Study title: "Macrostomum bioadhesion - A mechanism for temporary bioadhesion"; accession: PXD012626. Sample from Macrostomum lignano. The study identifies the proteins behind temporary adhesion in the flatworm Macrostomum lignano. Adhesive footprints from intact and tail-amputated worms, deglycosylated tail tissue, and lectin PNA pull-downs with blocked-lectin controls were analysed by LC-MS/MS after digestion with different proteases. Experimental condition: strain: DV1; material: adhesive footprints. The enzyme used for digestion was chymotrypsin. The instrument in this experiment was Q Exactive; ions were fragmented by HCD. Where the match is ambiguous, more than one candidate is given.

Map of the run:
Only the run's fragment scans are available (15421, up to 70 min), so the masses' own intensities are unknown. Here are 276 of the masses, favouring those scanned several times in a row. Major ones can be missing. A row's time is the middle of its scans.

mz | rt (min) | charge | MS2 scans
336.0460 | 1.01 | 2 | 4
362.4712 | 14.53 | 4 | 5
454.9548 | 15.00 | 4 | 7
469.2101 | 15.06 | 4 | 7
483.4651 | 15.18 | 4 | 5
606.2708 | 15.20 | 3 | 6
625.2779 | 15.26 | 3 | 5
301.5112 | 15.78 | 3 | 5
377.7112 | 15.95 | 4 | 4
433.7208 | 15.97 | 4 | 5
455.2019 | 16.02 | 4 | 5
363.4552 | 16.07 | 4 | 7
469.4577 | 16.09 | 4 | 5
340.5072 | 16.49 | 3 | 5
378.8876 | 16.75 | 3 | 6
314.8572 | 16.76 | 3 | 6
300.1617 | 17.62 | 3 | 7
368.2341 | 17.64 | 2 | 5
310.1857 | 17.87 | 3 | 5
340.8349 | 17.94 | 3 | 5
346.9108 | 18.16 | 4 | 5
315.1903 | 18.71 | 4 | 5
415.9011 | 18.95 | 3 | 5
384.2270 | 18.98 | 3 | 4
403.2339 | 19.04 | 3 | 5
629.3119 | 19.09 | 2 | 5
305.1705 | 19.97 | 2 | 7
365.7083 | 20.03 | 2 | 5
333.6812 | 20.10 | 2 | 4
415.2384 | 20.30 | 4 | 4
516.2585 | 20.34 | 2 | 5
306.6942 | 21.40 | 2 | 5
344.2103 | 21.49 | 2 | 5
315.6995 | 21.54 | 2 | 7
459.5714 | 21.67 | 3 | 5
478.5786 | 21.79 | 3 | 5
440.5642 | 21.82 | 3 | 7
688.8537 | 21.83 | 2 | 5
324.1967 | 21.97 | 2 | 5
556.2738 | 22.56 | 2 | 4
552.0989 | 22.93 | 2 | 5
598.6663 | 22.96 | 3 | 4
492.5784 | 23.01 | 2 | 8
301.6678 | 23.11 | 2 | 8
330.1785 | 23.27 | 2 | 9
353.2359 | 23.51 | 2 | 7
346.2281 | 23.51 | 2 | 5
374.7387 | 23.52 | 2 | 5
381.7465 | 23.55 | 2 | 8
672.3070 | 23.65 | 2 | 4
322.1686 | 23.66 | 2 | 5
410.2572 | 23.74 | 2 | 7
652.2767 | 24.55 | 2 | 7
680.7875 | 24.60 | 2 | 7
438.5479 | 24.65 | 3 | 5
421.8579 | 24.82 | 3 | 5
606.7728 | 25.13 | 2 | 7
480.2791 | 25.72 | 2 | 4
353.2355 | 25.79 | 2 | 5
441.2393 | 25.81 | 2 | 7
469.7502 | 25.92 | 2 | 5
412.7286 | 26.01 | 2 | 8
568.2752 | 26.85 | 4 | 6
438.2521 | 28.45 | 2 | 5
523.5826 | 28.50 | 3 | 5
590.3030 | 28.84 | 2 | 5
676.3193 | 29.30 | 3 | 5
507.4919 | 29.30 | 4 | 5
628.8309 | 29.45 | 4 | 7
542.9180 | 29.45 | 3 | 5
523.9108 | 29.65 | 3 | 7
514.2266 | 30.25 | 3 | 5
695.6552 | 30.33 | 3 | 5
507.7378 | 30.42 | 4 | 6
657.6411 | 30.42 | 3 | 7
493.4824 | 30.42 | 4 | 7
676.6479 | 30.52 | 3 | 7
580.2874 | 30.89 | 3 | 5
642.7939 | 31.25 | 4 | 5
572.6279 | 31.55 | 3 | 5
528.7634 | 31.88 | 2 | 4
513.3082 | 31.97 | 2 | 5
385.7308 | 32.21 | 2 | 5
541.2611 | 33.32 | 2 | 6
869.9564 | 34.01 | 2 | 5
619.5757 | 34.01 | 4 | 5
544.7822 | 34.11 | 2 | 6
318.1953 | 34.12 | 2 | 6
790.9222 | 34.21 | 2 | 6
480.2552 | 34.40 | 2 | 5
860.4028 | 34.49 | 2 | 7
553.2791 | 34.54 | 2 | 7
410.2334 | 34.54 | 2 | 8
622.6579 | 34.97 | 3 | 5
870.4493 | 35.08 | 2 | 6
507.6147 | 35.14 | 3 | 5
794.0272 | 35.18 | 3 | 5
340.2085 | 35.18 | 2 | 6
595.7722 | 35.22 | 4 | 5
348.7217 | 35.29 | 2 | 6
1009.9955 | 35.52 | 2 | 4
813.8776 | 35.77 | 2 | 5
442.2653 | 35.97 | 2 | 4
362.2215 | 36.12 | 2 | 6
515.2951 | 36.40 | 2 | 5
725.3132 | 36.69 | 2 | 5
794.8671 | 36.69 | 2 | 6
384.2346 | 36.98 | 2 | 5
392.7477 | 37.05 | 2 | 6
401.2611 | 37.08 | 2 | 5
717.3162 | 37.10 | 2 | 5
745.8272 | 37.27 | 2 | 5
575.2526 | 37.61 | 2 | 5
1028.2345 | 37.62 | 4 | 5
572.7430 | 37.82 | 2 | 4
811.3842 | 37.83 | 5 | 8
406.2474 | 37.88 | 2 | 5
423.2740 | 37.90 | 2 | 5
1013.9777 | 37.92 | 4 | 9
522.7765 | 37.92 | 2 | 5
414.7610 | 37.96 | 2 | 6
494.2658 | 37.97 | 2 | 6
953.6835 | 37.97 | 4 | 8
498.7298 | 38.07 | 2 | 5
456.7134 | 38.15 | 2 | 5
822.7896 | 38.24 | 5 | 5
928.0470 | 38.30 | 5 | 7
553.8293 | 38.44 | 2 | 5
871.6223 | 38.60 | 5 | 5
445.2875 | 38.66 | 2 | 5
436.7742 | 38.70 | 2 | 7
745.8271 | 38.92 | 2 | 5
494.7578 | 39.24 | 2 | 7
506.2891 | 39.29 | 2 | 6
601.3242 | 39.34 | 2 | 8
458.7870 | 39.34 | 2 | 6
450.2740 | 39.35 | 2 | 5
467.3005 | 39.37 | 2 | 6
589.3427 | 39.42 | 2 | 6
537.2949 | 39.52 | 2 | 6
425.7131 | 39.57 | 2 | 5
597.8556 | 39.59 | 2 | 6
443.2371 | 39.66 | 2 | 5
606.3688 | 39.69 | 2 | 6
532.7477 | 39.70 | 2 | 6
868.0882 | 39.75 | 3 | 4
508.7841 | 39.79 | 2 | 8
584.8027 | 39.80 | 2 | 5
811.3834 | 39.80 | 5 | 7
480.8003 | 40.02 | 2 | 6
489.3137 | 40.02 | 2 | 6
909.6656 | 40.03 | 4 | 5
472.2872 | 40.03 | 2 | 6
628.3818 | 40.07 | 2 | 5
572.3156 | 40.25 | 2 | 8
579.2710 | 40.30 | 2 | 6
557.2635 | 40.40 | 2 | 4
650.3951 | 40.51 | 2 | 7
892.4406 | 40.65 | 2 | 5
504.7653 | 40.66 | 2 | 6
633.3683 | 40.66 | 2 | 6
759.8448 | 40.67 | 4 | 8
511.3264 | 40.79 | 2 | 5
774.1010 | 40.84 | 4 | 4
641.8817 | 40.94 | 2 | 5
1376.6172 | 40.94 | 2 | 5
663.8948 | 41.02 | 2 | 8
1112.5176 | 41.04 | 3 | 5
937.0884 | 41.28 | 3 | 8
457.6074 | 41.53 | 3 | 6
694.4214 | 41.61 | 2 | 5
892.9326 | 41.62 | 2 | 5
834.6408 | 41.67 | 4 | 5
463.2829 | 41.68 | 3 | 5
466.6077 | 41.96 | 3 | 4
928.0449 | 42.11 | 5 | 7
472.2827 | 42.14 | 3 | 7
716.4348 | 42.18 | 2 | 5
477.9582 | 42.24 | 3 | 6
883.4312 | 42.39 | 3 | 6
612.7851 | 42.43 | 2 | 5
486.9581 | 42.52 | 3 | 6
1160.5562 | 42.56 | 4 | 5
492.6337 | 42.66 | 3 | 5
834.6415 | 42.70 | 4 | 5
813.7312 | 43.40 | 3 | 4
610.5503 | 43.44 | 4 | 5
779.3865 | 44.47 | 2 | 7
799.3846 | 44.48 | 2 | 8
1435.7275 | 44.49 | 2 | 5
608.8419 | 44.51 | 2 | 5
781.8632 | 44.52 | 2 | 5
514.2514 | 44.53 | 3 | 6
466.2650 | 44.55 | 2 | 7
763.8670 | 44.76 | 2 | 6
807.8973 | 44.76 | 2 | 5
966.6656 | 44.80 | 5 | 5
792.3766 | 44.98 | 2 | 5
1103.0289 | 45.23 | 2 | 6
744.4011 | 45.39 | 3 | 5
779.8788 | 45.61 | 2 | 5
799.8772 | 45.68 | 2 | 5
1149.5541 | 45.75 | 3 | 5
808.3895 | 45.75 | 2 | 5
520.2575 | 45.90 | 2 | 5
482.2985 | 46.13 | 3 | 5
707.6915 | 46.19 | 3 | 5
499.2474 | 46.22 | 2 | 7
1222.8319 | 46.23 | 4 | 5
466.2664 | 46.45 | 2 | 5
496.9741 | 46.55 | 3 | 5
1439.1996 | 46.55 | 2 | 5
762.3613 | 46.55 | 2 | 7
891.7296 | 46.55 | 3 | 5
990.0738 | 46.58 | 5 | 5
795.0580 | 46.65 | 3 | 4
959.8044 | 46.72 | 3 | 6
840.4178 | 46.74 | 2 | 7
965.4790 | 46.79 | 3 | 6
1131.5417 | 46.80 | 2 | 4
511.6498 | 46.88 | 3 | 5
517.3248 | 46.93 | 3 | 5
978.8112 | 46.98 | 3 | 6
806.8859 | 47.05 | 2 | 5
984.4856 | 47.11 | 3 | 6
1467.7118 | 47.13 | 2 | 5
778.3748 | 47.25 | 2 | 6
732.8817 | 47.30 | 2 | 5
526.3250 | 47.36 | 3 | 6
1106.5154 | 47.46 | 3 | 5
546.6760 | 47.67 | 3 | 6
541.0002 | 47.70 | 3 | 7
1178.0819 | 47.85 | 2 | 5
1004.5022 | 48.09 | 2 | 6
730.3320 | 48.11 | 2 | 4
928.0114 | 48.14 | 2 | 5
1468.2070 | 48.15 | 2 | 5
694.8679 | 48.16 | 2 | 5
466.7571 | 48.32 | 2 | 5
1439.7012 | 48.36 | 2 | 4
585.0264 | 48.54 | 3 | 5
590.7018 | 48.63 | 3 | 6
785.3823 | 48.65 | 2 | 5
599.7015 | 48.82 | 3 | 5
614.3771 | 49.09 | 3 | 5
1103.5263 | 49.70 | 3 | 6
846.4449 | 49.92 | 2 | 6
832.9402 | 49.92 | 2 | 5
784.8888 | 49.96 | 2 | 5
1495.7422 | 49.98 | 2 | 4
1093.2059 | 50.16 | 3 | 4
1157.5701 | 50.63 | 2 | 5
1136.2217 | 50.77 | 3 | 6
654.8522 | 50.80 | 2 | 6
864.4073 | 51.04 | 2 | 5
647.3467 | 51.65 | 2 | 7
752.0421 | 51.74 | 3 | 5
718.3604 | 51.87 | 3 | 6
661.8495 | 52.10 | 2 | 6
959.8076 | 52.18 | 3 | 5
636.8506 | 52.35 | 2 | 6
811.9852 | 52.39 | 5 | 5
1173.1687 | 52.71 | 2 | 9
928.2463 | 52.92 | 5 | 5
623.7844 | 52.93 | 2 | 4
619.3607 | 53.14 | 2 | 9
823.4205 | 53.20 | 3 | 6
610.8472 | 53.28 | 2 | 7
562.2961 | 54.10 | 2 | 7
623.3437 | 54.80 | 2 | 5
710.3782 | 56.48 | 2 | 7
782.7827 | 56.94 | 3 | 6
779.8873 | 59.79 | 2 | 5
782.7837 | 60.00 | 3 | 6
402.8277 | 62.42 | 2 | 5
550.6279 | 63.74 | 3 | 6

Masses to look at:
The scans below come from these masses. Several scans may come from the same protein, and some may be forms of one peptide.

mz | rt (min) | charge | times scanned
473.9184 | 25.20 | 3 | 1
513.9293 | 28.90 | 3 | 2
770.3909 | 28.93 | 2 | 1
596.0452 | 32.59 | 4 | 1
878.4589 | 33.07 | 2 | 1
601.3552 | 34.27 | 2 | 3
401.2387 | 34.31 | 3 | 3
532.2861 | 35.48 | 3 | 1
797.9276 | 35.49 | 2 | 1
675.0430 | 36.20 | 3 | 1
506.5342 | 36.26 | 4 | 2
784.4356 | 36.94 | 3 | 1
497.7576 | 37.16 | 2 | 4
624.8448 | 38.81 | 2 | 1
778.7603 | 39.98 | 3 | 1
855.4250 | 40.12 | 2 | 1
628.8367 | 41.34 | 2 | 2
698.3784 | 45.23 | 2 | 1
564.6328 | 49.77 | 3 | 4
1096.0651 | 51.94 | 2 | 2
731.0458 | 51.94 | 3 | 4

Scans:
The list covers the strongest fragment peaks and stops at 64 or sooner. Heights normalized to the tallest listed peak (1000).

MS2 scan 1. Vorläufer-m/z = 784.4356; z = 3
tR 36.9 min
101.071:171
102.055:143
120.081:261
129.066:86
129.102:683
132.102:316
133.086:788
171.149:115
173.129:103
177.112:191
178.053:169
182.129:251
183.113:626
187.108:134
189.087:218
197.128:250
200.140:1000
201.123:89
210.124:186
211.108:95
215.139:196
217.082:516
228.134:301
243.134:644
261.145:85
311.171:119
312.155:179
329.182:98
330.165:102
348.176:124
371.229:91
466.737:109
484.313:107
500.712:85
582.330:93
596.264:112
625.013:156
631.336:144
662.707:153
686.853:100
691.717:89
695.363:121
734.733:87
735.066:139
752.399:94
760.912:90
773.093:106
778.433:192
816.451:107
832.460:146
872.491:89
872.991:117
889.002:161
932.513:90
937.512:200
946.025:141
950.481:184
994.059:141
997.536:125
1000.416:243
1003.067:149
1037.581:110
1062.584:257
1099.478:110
Likeliest peptide: QVTVGRHGDSLKEIKIEISEL [90%]
Fragment assignments:
m/z 101.071: a1
m/z 102.055: immonium E
m/z 132.102: y1
m/z 173.129: internal VT-CO
m/z 183.113: internal VT-H2O
m/z 189.087: internal SE-CO
m/z 200.140: a2
m/z 201.123: internal VT
m/z 210.124: b2-H2O
m/z 211.108: b2-NH3
m/z 217.082: internal SE
m/z 228.134: b2
m/z 243.134: y2-H2O
m/z 261.145: y2
m/z 311.171: b3-H2O
m/z 312.155: b3-NH3
m/z 329.182: b3
m/z 330.165: y3-H2O
m/z 348.176: y3
m/z 371.229: internal LKE
m/z 466.737: b9-H2O^2
m/z 484.313: internal LKEI
m/z 631.336: b12-NH3^2
m/z 695.363: b13-H2O^2
m/z 752.399: b14-NH3^2
m/z 760.912: b14^2
m/z 778.433: b7
m/z 816.451: b15-NH3^2
m/z 872.491: b16-H2O^2
m/z 872.991: b16-NH3^2
m/z 937.512: b17-NH3^2
m/z 946.025: b17^2
m/z 950.481: b9
m/z 994.059: b18-NH3^2
m/z 1003.067: y18-H2O^2
m/z 1062.584: y19^2

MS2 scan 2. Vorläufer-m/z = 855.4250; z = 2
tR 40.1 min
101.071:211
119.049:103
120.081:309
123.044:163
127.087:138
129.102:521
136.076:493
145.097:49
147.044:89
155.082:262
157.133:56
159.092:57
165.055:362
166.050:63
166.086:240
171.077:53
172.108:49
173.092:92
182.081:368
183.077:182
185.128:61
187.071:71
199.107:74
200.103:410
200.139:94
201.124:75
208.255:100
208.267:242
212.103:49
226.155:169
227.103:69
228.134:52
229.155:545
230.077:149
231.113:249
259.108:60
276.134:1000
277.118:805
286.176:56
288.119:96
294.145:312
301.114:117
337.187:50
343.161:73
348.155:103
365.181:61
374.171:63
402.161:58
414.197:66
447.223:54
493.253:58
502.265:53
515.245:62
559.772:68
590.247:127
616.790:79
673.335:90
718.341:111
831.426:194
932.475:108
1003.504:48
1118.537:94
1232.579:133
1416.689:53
Likeliest peptide: KPEFTDITADNLAQF [99%]
Fragment assignments:
m/z 101.071: immonium Q
m/z 120.081: immonium F
m/z 166.086: y1
m/z 226.155: b2
m/z 276.134: y2-H2O
m/z 277.118: y2-NH3
m/z 286.176: internal ITA
m/z 288.119: internal TAD
m/z 294.145: y2
m/z 301.114: internal ADN
m/z 337.187: b3-H2O
m/z 343.161: internal DNL
m/z 348.155: y3-NH3
m/z 365.181: y3
m/z 374.171: internal PEF
m/z 402.161: internal TADN
m/z 414.197: internal ADNL
m/z 493.253: b9-H2O^2
m/z 502.265: b4
m/z 559.772: b10^2
m/z 590.247: internal PEFTD
m/z 616.790: b11^2
m/z 673.335: b12^2
m/z 718.341: b6
m/z 831.426: b7
m/z 932.475: b8
m/z 1003.504: b9
m/z 1118.537: b10
m/z 1232.579: b11
m/z 1416.689: b13

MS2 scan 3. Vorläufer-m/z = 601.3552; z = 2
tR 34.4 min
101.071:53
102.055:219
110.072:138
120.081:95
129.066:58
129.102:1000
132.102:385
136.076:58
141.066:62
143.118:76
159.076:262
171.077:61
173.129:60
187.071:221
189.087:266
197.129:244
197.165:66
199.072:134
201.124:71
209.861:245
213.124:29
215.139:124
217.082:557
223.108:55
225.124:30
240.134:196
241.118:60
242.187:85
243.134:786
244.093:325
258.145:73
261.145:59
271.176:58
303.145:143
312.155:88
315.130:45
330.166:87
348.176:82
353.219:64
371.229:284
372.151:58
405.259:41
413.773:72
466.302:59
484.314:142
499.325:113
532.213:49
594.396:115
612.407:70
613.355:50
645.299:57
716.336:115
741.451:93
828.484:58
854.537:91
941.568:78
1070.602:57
Compared with scan 1, this peptide measures about 1149.59 Da lighter. Recurring here: scan 1's y1, y2 and y3.
Likeliest peptide: KEIKIEISEL [99%]
Fragment assignments:
m/z 102.055: immonium E
m/z 132.102: y1
m/z 240.134: b2-H2O
m/z 241.118: b2-NH3
m/z 243.134: y2-H2O
m/z 258.145: b2
m/z 261.145: y2
m/z 330.166: y3-H2O
m/z 348.176: y3
m/z 353.219: b3-H2O
m/z 371.229: b3
m/z 484.314: internal EIKI
m/z 499.325: b4
m/z 594.396: b5-H2O
m/z 612.407: b5
m/z 741.451: b6
m/z 854.537: b7
m/z 941.568: b8
m/z 1070.602: b9

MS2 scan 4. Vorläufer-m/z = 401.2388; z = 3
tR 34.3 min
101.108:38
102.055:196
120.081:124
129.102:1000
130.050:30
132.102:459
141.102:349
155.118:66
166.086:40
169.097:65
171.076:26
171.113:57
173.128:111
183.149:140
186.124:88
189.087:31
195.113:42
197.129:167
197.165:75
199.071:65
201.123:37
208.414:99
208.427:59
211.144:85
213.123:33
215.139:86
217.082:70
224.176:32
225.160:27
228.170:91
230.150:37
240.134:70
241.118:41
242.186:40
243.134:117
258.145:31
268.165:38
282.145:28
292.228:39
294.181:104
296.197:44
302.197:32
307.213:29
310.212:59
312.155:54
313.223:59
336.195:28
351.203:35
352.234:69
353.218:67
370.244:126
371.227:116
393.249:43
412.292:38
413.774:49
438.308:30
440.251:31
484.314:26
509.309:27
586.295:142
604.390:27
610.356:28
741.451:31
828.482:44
The same neutral mass as scan 3, in a different charge state and at about the same time. The peaks in common include scan 3's b2, b3, b6 and y1.
Likeliest peptide: KEIKIEISEL [90%]
Fragment assignments:
m/z 101.108: a1
m/z 102.055: immonium E
m/z 132.102: y1
m/z 230.150: a2
m/z 240.134: b2-H2O
m/z 241.118: b2-NH3
m/z 243.134: y2-H2O
m/z 258.145: b2
m/z 353.218: b3-H2O
m/z 371.227: b3
m/z 741.451: b6

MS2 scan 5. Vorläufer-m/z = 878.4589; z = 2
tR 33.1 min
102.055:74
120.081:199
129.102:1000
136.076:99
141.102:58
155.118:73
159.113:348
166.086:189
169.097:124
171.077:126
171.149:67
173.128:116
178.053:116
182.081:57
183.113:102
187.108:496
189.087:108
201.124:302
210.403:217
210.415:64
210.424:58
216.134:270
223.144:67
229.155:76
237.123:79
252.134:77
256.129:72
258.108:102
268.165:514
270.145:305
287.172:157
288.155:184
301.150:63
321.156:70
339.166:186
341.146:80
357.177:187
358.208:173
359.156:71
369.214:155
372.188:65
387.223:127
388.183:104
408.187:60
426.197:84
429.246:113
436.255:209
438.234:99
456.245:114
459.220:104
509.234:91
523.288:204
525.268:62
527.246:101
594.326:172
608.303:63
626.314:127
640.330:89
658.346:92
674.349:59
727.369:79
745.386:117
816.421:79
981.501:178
Likeliest peptide: VSVTSSTISSNVASKAAF [90%]
Fragment assignments:
m/z 120.081: immonium F
m/z 159.113: a2
m/z 166.086: y1
m/z 169.097: b2-H2O
m/z 187.108: b2
m/z 237.123: y2
m/z 268.165: b3-H2O
m/z 270.145: internal SVT-H2O
m/z 287.172: internal ASK
m/z 288.155: internal SVT
m/z 301.150: internal SNV
m/z 358.208: internal ASKA
m/z 369.214: b4-H2O
m/z 372.188: internal SNVA
m/z 387.223: b4
m/z 388.183: internal SSNV
m/z 436.255: y4
m/z 456.245: b5-H2O
m/z 523.288: y5
m/z 594.326: y6
m/z 727.369: y15-NH3^2
m/z 981.501: y10

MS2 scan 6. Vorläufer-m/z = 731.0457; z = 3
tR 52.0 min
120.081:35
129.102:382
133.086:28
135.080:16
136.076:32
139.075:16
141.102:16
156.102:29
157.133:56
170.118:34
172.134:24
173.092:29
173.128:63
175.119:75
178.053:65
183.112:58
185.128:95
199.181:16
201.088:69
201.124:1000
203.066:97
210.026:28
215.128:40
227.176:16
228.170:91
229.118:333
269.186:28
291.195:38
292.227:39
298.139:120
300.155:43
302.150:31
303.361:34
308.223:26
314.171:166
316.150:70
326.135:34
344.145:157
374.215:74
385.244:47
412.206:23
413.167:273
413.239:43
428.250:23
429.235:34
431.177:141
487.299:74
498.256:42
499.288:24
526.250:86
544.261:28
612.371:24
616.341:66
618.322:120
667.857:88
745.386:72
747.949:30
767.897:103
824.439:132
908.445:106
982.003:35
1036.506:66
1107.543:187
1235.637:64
Likeliest peptide: DLDSIIAEVKAQYEEIAQR [99%]
Fragment assignments:
m/z 136.076: immonium Y
m/z 157.133: internal IA-CO
m/z 173.092: internal AE-CO
m/z 175.119: y1
m/z 185.128: internal IA
m/z 199.181: internal II-CO
m/z 201.088: internal AE
m/z 201.124: a2
m/z 203.066: internal DS
m/z 227.176: internal II
m/z 228.170: internal VK
m/z 229.118: b2
m/z 300.155: internal AEV
m/z 314.171: internal IAE
m/z 316.150: a3
m/z 326.135: b3-H2O
m/z 344.145: b3
m/z 374.215: y3
m/z 385.244: internal SIIA
m/z 413.167: b4-H2O
m/z 413.239: internal IAEV
m/z 428.250: internal AEVK
m/z 429.235: internal LDSI
m/z 431.177: b4
m/z 487.299: y4
m/z 526.250: b5-H2O
m/z 544.261: b5
m/z 616.341: y5
m/z 618.322: y10^2
m/z 667.857: y11^2
m/z 745.386: y6
m/z 767.897: y13^2
m/z 824.439: y14^2
m/z 908.445: y7
m/z 982.003: y17^2
m/z 1036.506: y8
m/z 1107.543: y9
m/z 1235.637: y10

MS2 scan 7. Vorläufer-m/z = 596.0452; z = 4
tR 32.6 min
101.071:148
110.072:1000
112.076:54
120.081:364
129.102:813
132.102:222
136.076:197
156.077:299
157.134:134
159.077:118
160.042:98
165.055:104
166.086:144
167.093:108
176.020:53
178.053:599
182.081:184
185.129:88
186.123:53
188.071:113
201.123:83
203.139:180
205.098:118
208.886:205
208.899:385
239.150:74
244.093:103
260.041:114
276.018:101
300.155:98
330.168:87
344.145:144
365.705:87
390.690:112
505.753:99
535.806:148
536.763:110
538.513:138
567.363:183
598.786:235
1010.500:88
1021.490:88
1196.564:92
Likeliest peptide: KQC(+57.02)KNVQDAIADAEQRGEHAL [90%]
Fragment assignments:
m/z 101.071: immonium Q
m/z 110.072: immonium H
m/z 120.081: b2-H2O^2
m/z 132.102: y1
m/z 185.129: y2-H2O
m/z 203.139: y2
m/z 239.150: b2-H2O
m/z 300.155: internal DAI
m/z 330.168: b5^2
m/z 505.753: y9^2
m/z 536.763: b9^2
m/z 598.786: y11^2
m/z 1010.500: y9
m/z 1021.490: b18^2
m/z 1196.564: y11

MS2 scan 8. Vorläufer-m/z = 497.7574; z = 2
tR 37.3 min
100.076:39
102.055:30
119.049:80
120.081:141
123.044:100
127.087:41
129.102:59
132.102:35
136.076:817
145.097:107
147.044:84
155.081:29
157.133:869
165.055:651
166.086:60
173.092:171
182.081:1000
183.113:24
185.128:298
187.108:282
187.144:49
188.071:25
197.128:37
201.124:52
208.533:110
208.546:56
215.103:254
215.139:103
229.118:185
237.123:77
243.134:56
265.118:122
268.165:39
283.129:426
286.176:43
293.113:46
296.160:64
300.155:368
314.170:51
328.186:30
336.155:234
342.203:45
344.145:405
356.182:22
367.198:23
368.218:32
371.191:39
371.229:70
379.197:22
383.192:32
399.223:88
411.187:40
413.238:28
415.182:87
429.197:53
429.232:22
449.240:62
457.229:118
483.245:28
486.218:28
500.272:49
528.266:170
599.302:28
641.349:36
Likeliest peptide: ALDVEIATY [98%]
Fragment assignments:
m/z 102.055: immonium E
m/z 136.076: immonium Y
m/z 145.097: internal AT-CO
m/z 155.081: internal AT-H2O
m/z 157.133: a2
m/z 173.092: internal AT
m/z 182.081: y1
m/z 185.128: b2
m/z 187.108: internal DV-CO
m/z 201.124: internal LD-CO
m/z 215.103: internal DV
m/z 215.139: internal EI-CO
m/z 229.118: internal LD
m/z 243.134: internal EI
m/z 265.118: y2-H2O
m/z 268.165: internal IAT-H2O
m/z 283.129: y2
m/z 286.176: internal IAT
m/z 296.160: internal EIA-H2O
m/z 300.155: b3
m/z 314.170: internal EIA
m/z 328.186: internal LDV
m/z 336.155: y3-H2O
m/z 342.203: internal VEI
m/z 344.145: internal DVE
m/z 371.229: a4
m/z 399.223: b4
m/z 413.238: internal VEIA
m/z 449.240: y4-H2O
m/z 457.229: internal LDVE
m/z 500.272: a5
m/z 528.266: b5
m/z 641.349: b6

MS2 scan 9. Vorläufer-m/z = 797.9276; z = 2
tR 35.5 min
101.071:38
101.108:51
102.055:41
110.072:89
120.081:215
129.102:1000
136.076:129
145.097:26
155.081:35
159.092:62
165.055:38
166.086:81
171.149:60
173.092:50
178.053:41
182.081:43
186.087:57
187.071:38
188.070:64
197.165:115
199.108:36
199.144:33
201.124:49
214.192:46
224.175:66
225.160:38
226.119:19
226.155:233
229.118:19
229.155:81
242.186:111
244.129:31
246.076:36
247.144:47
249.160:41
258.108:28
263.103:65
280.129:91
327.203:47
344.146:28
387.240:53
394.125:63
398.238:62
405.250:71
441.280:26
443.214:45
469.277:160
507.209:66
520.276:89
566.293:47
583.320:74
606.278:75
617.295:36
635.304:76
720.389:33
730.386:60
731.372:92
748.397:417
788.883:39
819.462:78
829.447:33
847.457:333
Likeliest peptide: KLYDDLVPKTAANF [95%]
Fragment assignments:
m/z 101.108: a1
m/z 120.081: immonium F
m/z 136.076: immonium Y
m/z 166.086: y1
m/z 214.192: a2
m/z 224.175: b2-H2O
m/z 225.160: b2-NH3
m/z 226.119: internal TAA-H2O
m/z 242.186: b2
m/z 244.129: internal TAA
m/z 263.103: y2-NH3
m/z 280.129: y2
m/z 327.203: internal PKT
m/z 344.146: internal DDL
m/z 387.240: b3-H2O
m/z 394.125: internal YDD
m/z 398.238: internal PKTA
m/z 405.250: b3
m/z 443.214: internal DDLV
m/z 469.277: internal PKTAA
m/z 507.209: internal LYDD
m/z 520.276: b4
m/z 583.320: internal PKTAAN
m/z 617.295: b5-H2O
m/z 635.304: b5
m/z 819.462: a7
m/z 829.447: b7-H2O
m/z 847.457: b7

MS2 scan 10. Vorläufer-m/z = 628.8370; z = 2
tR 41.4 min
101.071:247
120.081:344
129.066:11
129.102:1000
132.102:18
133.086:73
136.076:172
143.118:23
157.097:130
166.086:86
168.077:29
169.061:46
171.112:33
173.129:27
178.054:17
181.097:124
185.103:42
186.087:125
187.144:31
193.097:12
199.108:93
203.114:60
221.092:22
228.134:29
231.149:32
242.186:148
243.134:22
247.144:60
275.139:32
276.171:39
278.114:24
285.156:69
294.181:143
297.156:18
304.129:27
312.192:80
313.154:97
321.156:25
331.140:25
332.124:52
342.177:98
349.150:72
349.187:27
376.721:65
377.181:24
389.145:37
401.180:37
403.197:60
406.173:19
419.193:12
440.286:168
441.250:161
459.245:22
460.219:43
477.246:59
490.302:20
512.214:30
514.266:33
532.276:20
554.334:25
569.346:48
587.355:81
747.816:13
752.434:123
Likeliest peptide: GVQGYPTIKFF [99%]
Fragment assignments:
m/z 101.071: immonium Q
m/z 120.081: immonium F
m/z 129.102: a2
m/z 136.076: immonium Y
m/z 157.097: b2
m/z 166.086: y1
m/z 171.112: internal PT-CO
m/z 181.097: internal PT-H2O
m/z 186.087: internal QG
m/z 193.097: internal GY-CO
m/z 199.108: internal PT
m/z 221.092: internal GY
m/z 228.134: internal VQ
m/z 242.186: internal IK
m/z 276.171: internal KF
m/z 285.156: b3
m/z 294.181: internal PTI-H2O
m/z 312.192: internal PTI
m/z 313.154: y2
m/z 342.177: b4
m/z 349.150: internal QGY
m/z 376.721: y6^2
m/z 419.193: internal GYPT
m/z 440.286: internal PTIK
m/z 441.250: y3
m/z 490.302: internal TIKF
m/z 554.334: y4
m/z 587.355: internal PTIKF
m/z 752.434: y6

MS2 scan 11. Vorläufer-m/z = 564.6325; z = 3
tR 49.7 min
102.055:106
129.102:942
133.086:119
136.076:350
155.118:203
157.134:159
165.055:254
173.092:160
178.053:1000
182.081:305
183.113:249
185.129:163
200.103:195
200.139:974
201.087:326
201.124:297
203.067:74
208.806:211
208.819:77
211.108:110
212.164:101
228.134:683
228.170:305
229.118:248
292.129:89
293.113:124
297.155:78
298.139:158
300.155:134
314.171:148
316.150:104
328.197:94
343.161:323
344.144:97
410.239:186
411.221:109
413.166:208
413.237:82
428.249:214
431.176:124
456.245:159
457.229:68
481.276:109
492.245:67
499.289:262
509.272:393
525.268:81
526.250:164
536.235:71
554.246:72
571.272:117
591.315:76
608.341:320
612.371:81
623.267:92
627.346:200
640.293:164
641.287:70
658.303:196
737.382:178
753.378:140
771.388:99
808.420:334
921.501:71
Likeliest peptide: NLDLDSIIAEVKAQY [99%]
Fragment assignments:
m/z 102.055: immonium E
m/z 136.076: immonium Y
m/z 182.081: y1
m/z 200.139: a2
m/z 211.108: b2-NH3
m/z 228.134: b2
m/z 292.129: y2-H2O
m/z 293.113: y2-NH3
m/z 298.139: internal LDS-H2O
m/z 300.155: internal AEV
m/z 314.171: internal IAE
m/z 316.150: internal LDS
m/z 328.197: internal KAQ
m/z 343.161: b3
m/z 344.144: internal DLD
m/z 413.237: internal IAEV
m/z 428.249: a4
m/z 431.176: internal DLDS
m/z 456.245: b4
m/z 457.229: internal LDLD
m/z 492.245: y4-NH3
m/z 509.272: y4
m/z 554.246: b5-NH3
m/z 571.272: b5
m/z 591.315: y5-NH3
m/z 608.341: y5
m/z 640.293: b6-H2O
m/z 658.303: b6
m/z 737.382: y6
m/z 753.378: b7-H2O
m/z 771.388: b7
m/z 808.420: y7
m/z 921.501: y8

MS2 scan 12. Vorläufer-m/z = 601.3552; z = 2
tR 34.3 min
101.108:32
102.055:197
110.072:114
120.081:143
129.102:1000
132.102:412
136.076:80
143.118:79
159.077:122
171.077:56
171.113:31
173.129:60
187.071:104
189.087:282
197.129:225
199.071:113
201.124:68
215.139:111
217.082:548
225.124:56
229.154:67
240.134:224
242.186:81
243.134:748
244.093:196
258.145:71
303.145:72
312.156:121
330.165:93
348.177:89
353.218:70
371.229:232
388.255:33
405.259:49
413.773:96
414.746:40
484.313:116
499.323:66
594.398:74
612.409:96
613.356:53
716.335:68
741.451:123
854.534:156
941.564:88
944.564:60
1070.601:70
Same precursor as scan 3 and at about the same time. Recurring here: scan 3's b4, b5, b6, b7, b8, b9, y1 and y3.
Likeliest peptide: KEIKIEISEL [99%]
Fragment assignments:
m/z 101.108: a1
m/z 102.055: immonium E
m/z 132.102: y1
m/z 240.134: b2-H2O
m/z 243.134: y2-H2O
m/z 258.145: b2
m/z 330.165: y3-H2O
m/z 348.177: y3
m/z 353.218: b3-H2O
m/z 371.229: b3
m/z 484.313: internal EIKI
m/z 499.323: b4
m/z 594.398: b5-H2O
m/z 612.409: b5
m/z 741.451: b6
m/z 854.534: b7
m/z 941.564: b8
m/z 944.564: y8
m/z 1070.601: b9

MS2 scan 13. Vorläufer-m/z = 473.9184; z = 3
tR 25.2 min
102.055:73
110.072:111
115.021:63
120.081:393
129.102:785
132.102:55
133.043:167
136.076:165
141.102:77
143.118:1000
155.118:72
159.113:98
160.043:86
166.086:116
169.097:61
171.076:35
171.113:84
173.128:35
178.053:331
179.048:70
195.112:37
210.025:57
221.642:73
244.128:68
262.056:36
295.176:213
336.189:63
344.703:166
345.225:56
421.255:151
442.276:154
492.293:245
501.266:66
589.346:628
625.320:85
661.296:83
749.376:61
Likeliest peptide: GLKKEDC(+57.02)PAVRF [98%]
Fragment assignments:
m/z 102.055: immonium E
m/z 120.081: immonium F
m/z 133.043: immonium C(cam)
m/z 141.102: b3-H2O^2
m/z 143.118: a2
m/z 166.086: y1
m/z 169.097: internal PA
m/z 171.113: b2
m/z 295.176: y5^2
m/z 336.189: b6^2
m/z 421.255: y3
m/z 492.293: y4
m/z 501.266: internal KKED
m/z 589.346: y5
m/z 625.320: y10^2
m/z 749.376: y6

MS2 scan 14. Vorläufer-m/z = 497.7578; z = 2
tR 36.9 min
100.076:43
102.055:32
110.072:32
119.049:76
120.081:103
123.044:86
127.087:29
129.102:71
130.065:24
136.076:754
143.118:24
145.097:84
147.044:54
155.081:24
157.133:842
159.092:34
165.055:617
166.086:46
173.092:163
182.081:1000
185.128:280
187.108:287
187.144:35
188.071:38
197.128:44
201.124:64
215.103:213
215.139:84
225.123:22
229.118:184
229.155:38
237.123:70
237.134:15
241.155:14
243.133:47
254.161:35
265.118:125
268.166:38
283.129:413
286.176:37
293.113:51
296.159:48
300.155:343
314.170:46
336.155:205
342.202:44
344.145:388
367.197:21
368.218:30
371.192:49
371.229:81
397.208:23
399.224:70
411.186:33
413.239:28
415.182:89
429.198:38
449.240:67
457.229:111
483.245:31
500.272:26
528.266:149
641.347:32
Same precursor as scan 8 and at about the same time. Shared peaks include that scan's b2, b3, b4, b5, b6, y1 and y2.
Likeliest peptide: ALDVEIATY [98%]
Fragment assignments:
m/z 102.055: immonium E
m/z 136.076: immonium Y
m/z 145.097: internal AT-CO
m/z 155.081: internal AT-H2O
m/z 157.133: a2
m/z 173.092: internal AT
m/z 182.081: y1
m/z 185.128: b2
m/z 187.108: internal DV-CO
m/z 201.124: internal LD-CO
m/z 215.103: internal DV
m/z 215.139: internal EI-CO
m/z 225.123: internal EI-H2O
m/z 229.118: internal LD
m/z 243.133: internal EI
m/z 265.118: y2-H2O
m/z 268.166: internal IAT-H2O
m/z 283.129: y2
m/z 286.176: internal IAT
m/z 296.159: internal EIA-H2O
m/z 300.155: b3
m/z 314.170: internal EIA
m/z 336.155: y3-H2O
m/z 342.202: internal VEI
m/z 344.145: internal DVE
m/z 371.229: a4
m/z 399.224: b4
m/z 413.239: internal VEIA
m/z 449.240: y4-H2O
m/z 457.229: internal LDVE
m/z 500.272: a5
m/z 528.266: b5
m/z 641.347: b6

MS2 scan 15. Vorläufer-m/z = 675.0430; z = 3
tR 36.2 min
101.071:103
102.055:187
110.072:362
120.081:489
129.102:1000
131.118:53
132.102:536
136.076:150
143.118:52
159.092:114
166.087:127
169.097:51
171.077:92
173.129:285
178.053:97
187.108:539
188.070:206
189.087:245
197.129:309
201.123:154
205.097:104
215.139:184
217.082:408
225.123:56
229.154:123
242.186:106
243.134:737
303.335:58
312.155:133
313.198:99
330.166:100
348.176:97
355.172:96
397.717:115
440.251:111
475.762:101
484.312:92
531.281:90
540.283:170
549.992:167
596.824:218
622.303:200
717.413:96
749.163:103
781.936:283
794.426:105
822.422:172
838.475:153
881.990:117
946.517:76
Compared with scan 1, this peptide measures about 328.18 Da lighter. The peaks in common include that scan's y1 and y3. Shifted by that mass, divided by the ion's charge: that scan's b9 to 622.303 (b6 here), b14^2 to 596.824 (b11^2 here), b17^2 to 781.936 (b14^2 here).
Likeliest peptide: VGRHGDSLKEIKIEISEL [99%]
Fragment assignments:
m/z 102.055: immonium E
m/z 110.072: immonium H
m/z 129.102: a2
m/z 132.102: y1
m/z 173.129: internal SL-CO
m/z 189.087: internal SE-CO
m/z 201.123: internal SL
m/z 217.082: internal SE
m/z 242.186: internal LK
m/z 243.134: y2-H2O
m/z 313.198: b3
m/z 330.166: y3-H2O
m/z 348.176: y3
m/z 355.172: b7^2
m/z 475.762: b9^2
m/z 484.312: internal LKEI
m/z 531.281: b10-H2O^2
m/z 540.283: b10^2
m/z 596.824: b11^2
m/z 622.303: b6
m/z 717.413: b13^2
m/z 781.936: b14^2
m/z 794.426: a8
m/z 822.422: b8
m/z 838.475: b15^2
m/z 881.990: b16^2
m/z 946.517: b17^2

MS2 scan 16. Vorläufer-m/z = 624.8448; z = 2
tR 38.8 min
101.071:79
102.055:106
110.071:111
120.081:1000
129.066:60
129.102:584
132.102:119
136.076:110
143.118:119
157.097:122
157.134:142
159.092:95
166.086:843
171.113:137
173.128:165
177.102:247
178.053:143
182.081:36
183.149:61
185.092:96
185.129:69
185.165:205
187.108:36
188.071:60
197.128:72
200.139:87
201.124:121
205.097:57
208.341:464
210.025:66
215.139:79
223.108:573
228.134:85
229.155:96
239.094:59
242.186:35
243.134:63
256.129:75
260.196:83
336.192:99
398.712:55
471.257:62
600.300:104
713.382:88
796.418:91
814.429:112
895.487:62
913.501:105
Likeliest peptide: INDKEITVIGF [99%]
Fragment assignments:
m/z 102.055: immonium E
m/z 120.081: immonium F
m/z 143.118: internal IG-CO
m/z 166.086: y1
m/z 171.113: internal IG
m/z 173.128: internal TV-CO
m/z 197.128: internal IT-H2O
m/z 200.139: a2
m/z 201.124: internal TV
m/z 205.097: y2-H2O
m/z 215.139: internal IT
m/z 223.108: y2
m/z 228.134: b2
m/z 243.134: internal EI
m/z 336.192: y3
m/z 398.712: b7-H2O^2
m/z 471.257: b4
m/z 600.300: b5
m/z 713.382: b6
m/z 796.418: b7-H2O
m/z 814.429: b7
m/z 895.487: b8-H2O
m/z 913.501: b8

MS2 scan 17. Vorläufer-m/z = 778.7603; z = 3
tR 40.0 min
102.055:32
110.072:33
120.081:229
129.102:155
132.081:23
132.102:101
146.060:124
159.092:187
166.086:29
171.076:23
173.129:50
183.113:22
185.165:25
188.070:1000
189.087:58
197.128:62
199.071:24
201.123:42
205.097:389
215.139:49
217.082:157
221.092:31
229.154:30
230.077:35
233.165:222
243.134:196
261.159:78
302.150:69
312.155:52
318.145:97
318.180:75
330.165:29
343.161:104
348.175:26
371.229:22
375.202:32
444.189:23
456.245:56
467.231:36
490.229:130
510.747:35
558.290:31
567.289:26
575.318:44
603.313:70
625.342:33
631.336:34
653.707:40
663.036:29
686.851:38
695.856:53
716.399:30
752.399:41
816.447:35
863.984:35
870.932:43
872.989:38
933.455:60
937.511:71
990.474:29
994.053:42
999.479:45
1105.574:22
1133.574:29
Relative to scan 1, the neutral mass is about 17.03 Da lighter. Recurring here: that scan's y1 and y3. Shifted by that mass, divided by the ion's charge: scan 1's b3 to 312.155, b9 to 933.455, b14^2 to 752.399, b17^2 to 937.511.
Likeliest peptide: (-17.03)-QVTVGRHGDSLKEIKIEISEL [99%]
Fragment assignments:
m/z 102.055: immonium E
m/z 110.072: immonium H
m/z 132.102: y1
m/z 183.113: a2
m/z 243.134: y2-H2O
m/z 312.155: b3
m/z 330.165: y3-H2O
m/z 348.175: y3
m/z 371.229: internal LKE
m/z 467.231: b9^2
m/z 510.747: b10^2
m/z 567.289: b11^2
m/z 631.336: b12^2
m/z 686.851: b13-H2O^2
m/z 695.856: b13^2
m/z 752.399: b14^2
m/z 816.447: b15^2
m/z 863.984: b16-H2O^2
m/z 872.989: b16^2
m/z 933.455: b9
m/z 937.511: b17^2
m/z 994.053: b18^2
m/z 1105.574: a11
m/z 1133.574: b11

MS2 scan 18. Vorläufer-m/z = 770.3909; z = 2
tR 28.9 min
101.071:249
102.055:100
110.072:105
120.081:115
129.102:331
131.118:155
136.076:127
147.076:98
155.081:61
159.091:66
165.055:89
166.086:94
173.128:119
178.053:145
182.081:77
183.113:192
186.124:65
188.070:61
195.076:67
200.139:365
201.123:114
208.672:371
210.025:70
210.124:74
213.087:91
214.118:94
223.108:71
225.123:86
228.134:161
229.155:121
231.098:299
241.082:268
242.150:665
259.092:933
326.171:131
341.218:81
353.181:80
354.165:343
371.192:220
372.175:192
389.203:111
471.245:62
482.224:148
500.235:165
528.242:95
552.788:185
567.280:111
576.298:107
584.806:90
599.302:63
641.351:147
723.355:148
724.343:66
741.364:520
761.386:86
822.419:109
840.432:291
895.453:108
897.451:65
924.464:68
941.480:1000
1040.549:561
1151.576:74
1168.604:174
Likeliest peptide: EELQVTVGRHGDSL [99%]
Fragment assignments:
m/z 101.071: immonium Q
m/z 102.055: a1
m/z 110.072: immonium H
m/z 200.139: internal QV-CO
m/z 201.123: y2-H2O
m/z 228.134: internal QV
m/z 231.098: a2
m/z 241.082: b2-H2O
m/z 242.150: internal LQ
m/z 259.092: b2
m/z 341.218: internal LQV
m/z 353.181: internal ELQ-H2O
m/z 354.165: b3-H2O
m/z 371.192: internal ELQ
m/z 372.175: b3
m/z 471.245: y9^2
m/z 482.224: b4-H2O
m/z 500.235: b4
m/z 528.242: y5
m/z 576.298: y11-NH3^2
m/z 584.806: y11^2
m/z 599.302: b5
m/z 641.351: y12^2
m/z 723.355: y7-H2O
m/z 724.343: y7-NH3
m/z 741.364: y7
m/z 761.386: precursor-H2O^2
m/z 822.419: y8-H2O
m/z 840.432: y8
m/z 941.480: y9
m/z 1040.549: y10
m/z 1151.576: y11-NH3
m/z 1168.604: y11

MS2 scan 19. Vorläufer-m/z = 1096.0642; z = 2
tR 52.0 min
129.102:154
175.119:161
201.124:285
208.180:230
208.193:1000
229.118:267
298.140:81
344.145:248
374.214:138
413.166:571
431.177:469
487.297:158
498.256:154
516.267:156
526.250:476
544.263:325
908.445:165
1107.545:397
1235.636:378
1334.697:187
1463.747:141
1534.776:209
The same neutral mass as scan 6, at another charge and at about the same time. Recurring here: scan 6's b4, b5, y1, y3, y4, y7, y9 and y10.
Likeliest peptide: DLDSIIAEVKAQYEEIAQR [99%]
Fragment assignments:
m/z 175.119: y1
m/z 201.124: a2
m/z 229.118: b2
m/z 344.145: b3
m/z 374.214: y3
m/z 413.166: b4-H2O
m/z 431.177: b4
m/z 487.297: y4
m/z 516.267: a5
m/z 526.250: b5-H2O
m/z 544.263: b5
m/z 908.445: y7
m/z 1107.545: y9
m/z 1235.636: y10
m/z 1334.697: y11
m/z 1463.747: y12
m/z 1534.776: y13

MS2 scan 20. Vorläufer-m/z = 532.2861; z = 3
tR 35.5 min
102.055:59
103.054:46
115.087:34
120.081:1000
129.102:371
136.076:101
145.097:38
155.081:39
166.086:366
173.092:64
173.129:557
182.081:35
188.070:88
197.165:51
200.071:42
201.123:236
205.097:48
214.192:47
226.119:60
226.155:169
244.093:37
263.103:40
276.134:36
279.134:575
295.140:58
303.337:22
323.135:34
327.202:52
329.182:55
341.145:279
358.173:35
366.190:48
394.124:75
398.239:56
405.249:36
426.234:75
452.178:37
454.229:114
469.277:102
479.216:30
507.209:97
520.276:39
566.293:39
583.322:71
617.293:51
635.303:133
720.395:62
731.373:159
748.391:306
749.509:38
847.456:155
The same neutral mass as scan 9, at another charge and at about the same time. Shared peaks include scan 9's b3, b4, b5, b7 and y1.
Likeliest peptide: KLYDDLVPKTAANF [90%]
Fragment assignments:
m/z 120.081: immonium F
m/z 136.076: immonium Y
m/z 166.086: y1
m/z 214.192: a2
m/z 263.103: y2-NH3
m/z 327.202: internal PKT
m/z 358.173: internal TAAN
m/z 394.124: internal YDD
m/z 398.239: internal PKTA
m/z 405.249: b3
m/z 469.277: internal PKTAA
m/z 507.209: internal LYDD
m/z 520.276: b4
m/z 583.322: internal PKTAAN
m/z 617.293: b5-H2O
m/z 635.303: b5
m/z 720.395: a6
m/z 748.391: b6
m/z 847.456: b7

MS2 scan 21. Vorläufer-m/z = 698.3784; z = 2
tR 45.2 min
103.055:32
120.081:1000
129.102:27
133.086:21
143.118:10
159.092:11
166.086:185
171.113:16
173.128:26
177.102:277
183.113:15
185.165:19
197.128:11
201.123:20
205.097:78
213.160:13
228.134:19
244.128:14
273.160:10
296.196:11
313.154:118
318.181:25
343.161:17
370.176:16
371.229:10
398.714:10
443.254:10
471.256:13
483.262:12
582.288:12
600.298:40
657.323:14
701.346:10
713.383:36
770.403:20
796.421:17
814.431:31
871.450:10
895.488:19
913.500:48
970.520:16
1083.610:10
Relative to scan 16, this peptide measures about 147.07 Da heavier. The peaks in common include scan 16's b2, b4, b5, b6, b7, b8 and y1. Moved by the same mass: scan 16's y2 to 370.176 (y3 here), y3 to 483.262 (y4 here).
Likeliest peptide: INDKEITVIGFF [99%]
Fragment assignments:
m/z 120.081: immonium F
m/z 143.118: internal IG-CO
m/z 166.086: y1
m/z 171.113: internal IG
m/z 173.128: internal TV-CO
m/z 177.102: internal GF-CO
m/z 183.113: internal TV-H2O
m/z 185.165: internal VI-CO
m/z 201.123: internal TV
m/z 205.097: internal GF
m/z 213.160: internal VI
m/z 228.134: b2
m/z 244.128: internal DK
m/z 313.154: y2
m/z 318.181: internal IGF
m/z 343.161: b3
m/z 370.176: y3
m/z 371.229: internal KEI
m/z 398.714: b7-H2O^2
m/z 471.256: b4
m/z 483.262: y4
m/z 582.288: b5-H2O
m/z 600.298: b5
m/z 713.383: b6
m/z 796.421: b7-H2O
m/z 814.431: b7
m/z 895.488: b8-H2O
m/z 913.500: b8
m/z 1083.610: b10

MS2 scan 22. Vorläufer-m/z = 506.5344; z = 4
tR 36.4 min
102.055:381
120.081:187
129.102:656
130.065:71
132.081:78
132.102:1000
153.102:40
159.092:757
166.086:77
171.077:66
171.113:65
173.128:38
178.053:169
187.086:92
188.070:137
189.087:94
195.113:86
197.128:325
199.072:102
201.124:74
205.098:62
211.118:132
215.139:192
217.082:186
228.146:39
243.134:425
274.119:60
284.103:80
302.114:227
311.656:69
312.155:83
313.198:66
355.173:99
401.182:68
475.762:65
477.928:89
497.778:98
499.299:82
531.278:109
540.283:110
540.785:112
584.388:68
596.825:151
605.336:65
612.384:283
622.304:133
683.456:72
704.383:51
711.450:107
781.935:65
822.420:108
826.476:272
The same neutral mass as scan 15, in a different charge state and at about the same time. Shared peaks include scan 15's b6, b7^2, b8, b9^2, b10^2, b11^2, b14^2 and y1.
Likeliest peptide: VGRHGDSLKEIKIEISEL [99%]
Fragment assignments:
m/z 102.055: immonium E
m/z 129.102: a2
m/z 132.102: y1
m/z 243.134: y2-H2O
m/z 311.656: b6^2
m/z 313.198: b3
m/z 355.173: b7^2
m/z 475.762: b9^2
m/z 531.278: b10-H2O^2
m/z 540.283: b10^2
m/z 540.785: b10^2 M+1
m/z 596.825: b11^2
m/z 622.304: b6
m/z 781.935: b14^2
m/z 822.420: b8

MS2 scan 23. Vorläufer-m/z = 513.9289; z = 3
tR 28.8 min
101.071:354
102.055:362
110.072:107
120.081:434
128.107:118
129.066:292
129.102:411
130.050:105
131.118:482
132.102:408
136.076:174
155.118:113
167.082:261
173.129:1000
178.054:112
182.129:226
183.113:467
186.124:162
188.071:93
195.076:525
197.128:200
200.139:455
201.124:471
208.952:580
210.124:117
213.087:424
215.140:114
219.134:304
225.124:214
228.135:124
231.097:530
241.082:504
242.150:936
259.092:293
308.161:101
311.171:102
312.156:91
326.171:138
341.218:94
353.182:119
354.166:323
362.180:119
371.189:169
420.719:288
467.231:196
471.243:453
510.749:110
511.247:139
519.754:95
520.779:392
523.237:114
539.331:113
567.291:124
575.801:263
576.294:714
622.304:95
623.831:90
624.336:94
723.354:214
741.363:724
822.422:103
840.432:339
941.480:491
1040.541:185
Same neutral mass as scan 18, at another charge and at about the same time. Shared peaks include scan 18's b2, y7, y8, y9, y9^2 and y10.
Likeliest peptide: EELQVTVGRHGDSL [99%]
Fragment assignments:
m/z 101.071: immonium Q
m/z 102.055: a1
m/z 110.072: immonium H
m/z 132.102: y1
m/z 200.139: internal QV-CO
m/z 201.124: y2-H2O
m/z 219.134: y2
m/z 228.135: internal QV
m/z 231.097: a2
m/z 241.082: b2-H2O
m/z 242.150: internal LQ
m/z 259.092: b2
m/z 341.218: internal LQV
m/z 354.166: b3-H2O
m/z 362.180: y7-H2O^2
m/z 371.189: y7^2
m/z 420.719: y8^2
m/z 471.243: y9^2
m/z 520.779: y10^2
m/z 575.801: y11-H2O^2
m/z 576.294: y11-NH3^2
m/z 723.354: y7-H2O
m/z 741.363: y7
m/z 822.422: y8-H2O
m/z 840.432: y8
m/z 941.480: y9
m/z 1040.541: y10

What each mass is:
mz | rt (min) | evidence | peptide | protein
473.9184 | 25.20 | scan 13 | GLKKEDC(+57.02)PAVRF | Protein disulfide-isomerase (A0A1I8HRX2)
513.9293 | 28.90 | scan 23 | EELQVTVGRHGDSL | KRT2 of Homo sapiens (or a close relative), a contaminant
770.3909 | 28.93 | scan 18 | EELQVTVGRHGDSL | KRT2 of Homo sapiens (or a close relative), a contaminant
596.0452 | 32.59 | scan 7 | KQC(+57.02)KNVQDAIADAEQRGEHAL | KRT2 of Homo sapiens (or a close relative), a contaminant
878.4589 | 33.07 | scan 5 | VSVTSSTISSNVASKAAF | KRT2 of Homo sapiens (or a close relative), a contaminant
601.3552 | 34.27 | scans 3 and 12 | KEIKIEISEL | KRT2 of Homo sapiens (or a close relative), a contaminant
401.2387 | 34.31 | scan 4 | KEIKIEISEL | KRT2 of Homo sapiens (or a close relative), a contaminant
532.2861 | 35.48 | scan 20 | KLYDDLVPKTAANF | peptidylprolyl isomerase (A0A1I8I3L9)
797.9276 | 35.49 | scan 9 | KLYDDLVPKTAANF | peptidylprolyl isomerase (A0A1I8I3L9)
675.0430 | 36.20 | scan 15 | VGRHGDSLKEIKIEISEL | KRT2 of Homo sapiens (or a close relative), a contaminant
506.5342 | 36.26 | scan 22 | VGRHGDSLKEIKIEISEL | KRT2 of Homo sapiens (or a close relative), a contaminant
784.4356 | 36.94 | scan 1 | QVTVGRHGDSLKEIKIEISEL | KRT2 of Homo sapiens (or a close relative), a contaminant
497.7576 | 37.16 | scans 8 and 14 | ALDVEIATY | KRT2 of Homo sapiens (or a close relative), a contaminant
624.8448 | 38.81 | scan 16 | INDKEITVIGF | Protein disulfide-isomerase (A0A1I8HRX2)
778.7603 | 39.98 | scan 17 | (-17.03)-QVTVGRHGDSLKEIKIEISEL | KRT2 of Homo sapiens (or a close relative), a contaminant
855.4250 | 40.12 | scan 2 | KPEFTDITADNLAQF | Protein disulfide-isomerase (A0A1I8HRX2)
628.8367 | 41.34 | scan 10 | GVQGYPTIKFF | Protein disulfide-isomerase (A0A1I8HRX2)
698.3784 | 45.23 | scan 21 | INDKEITVIGFF | Protein disulfide-isomerase (A0A1I8HRX2)
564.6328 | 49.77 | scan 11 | NLDLDSIIAEVKAQY | KRT2 of Homo sapiens (or a close relative), a contaminant
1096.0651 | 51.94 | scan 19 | DLDSIIAEVKAQYEEIAQR | KRT2 of Homo sapiens (or a close relative), a contaminant
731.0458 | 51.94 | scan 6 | DLDSIIAEVKAQYEEIAQR | KRT2 of Homo sapiens (or a close relative), a contaminant

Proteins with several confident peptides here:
- Scans 1, 3, 4, 5, 6, 7, 8, 11, 12, 14, 15, 17, 18, 19, 22 and 23: 9 peptides of Keratin, type II cytoskeletal 2 epidermal (KRT2, P35908, Homo sapiens), a common contaminant. These scans cover residues 342-362, 376-399, 415-435, 472-480 and 501-518 of its 639 residues.
- Scans 2, 10, 13, 16 and 21: 5 peptides of Protein disulfide-isomerase (A0A1I8HRX2). These scans cover residues 97-107, 149-160, 307-318 and 329-343 of its 493 residues.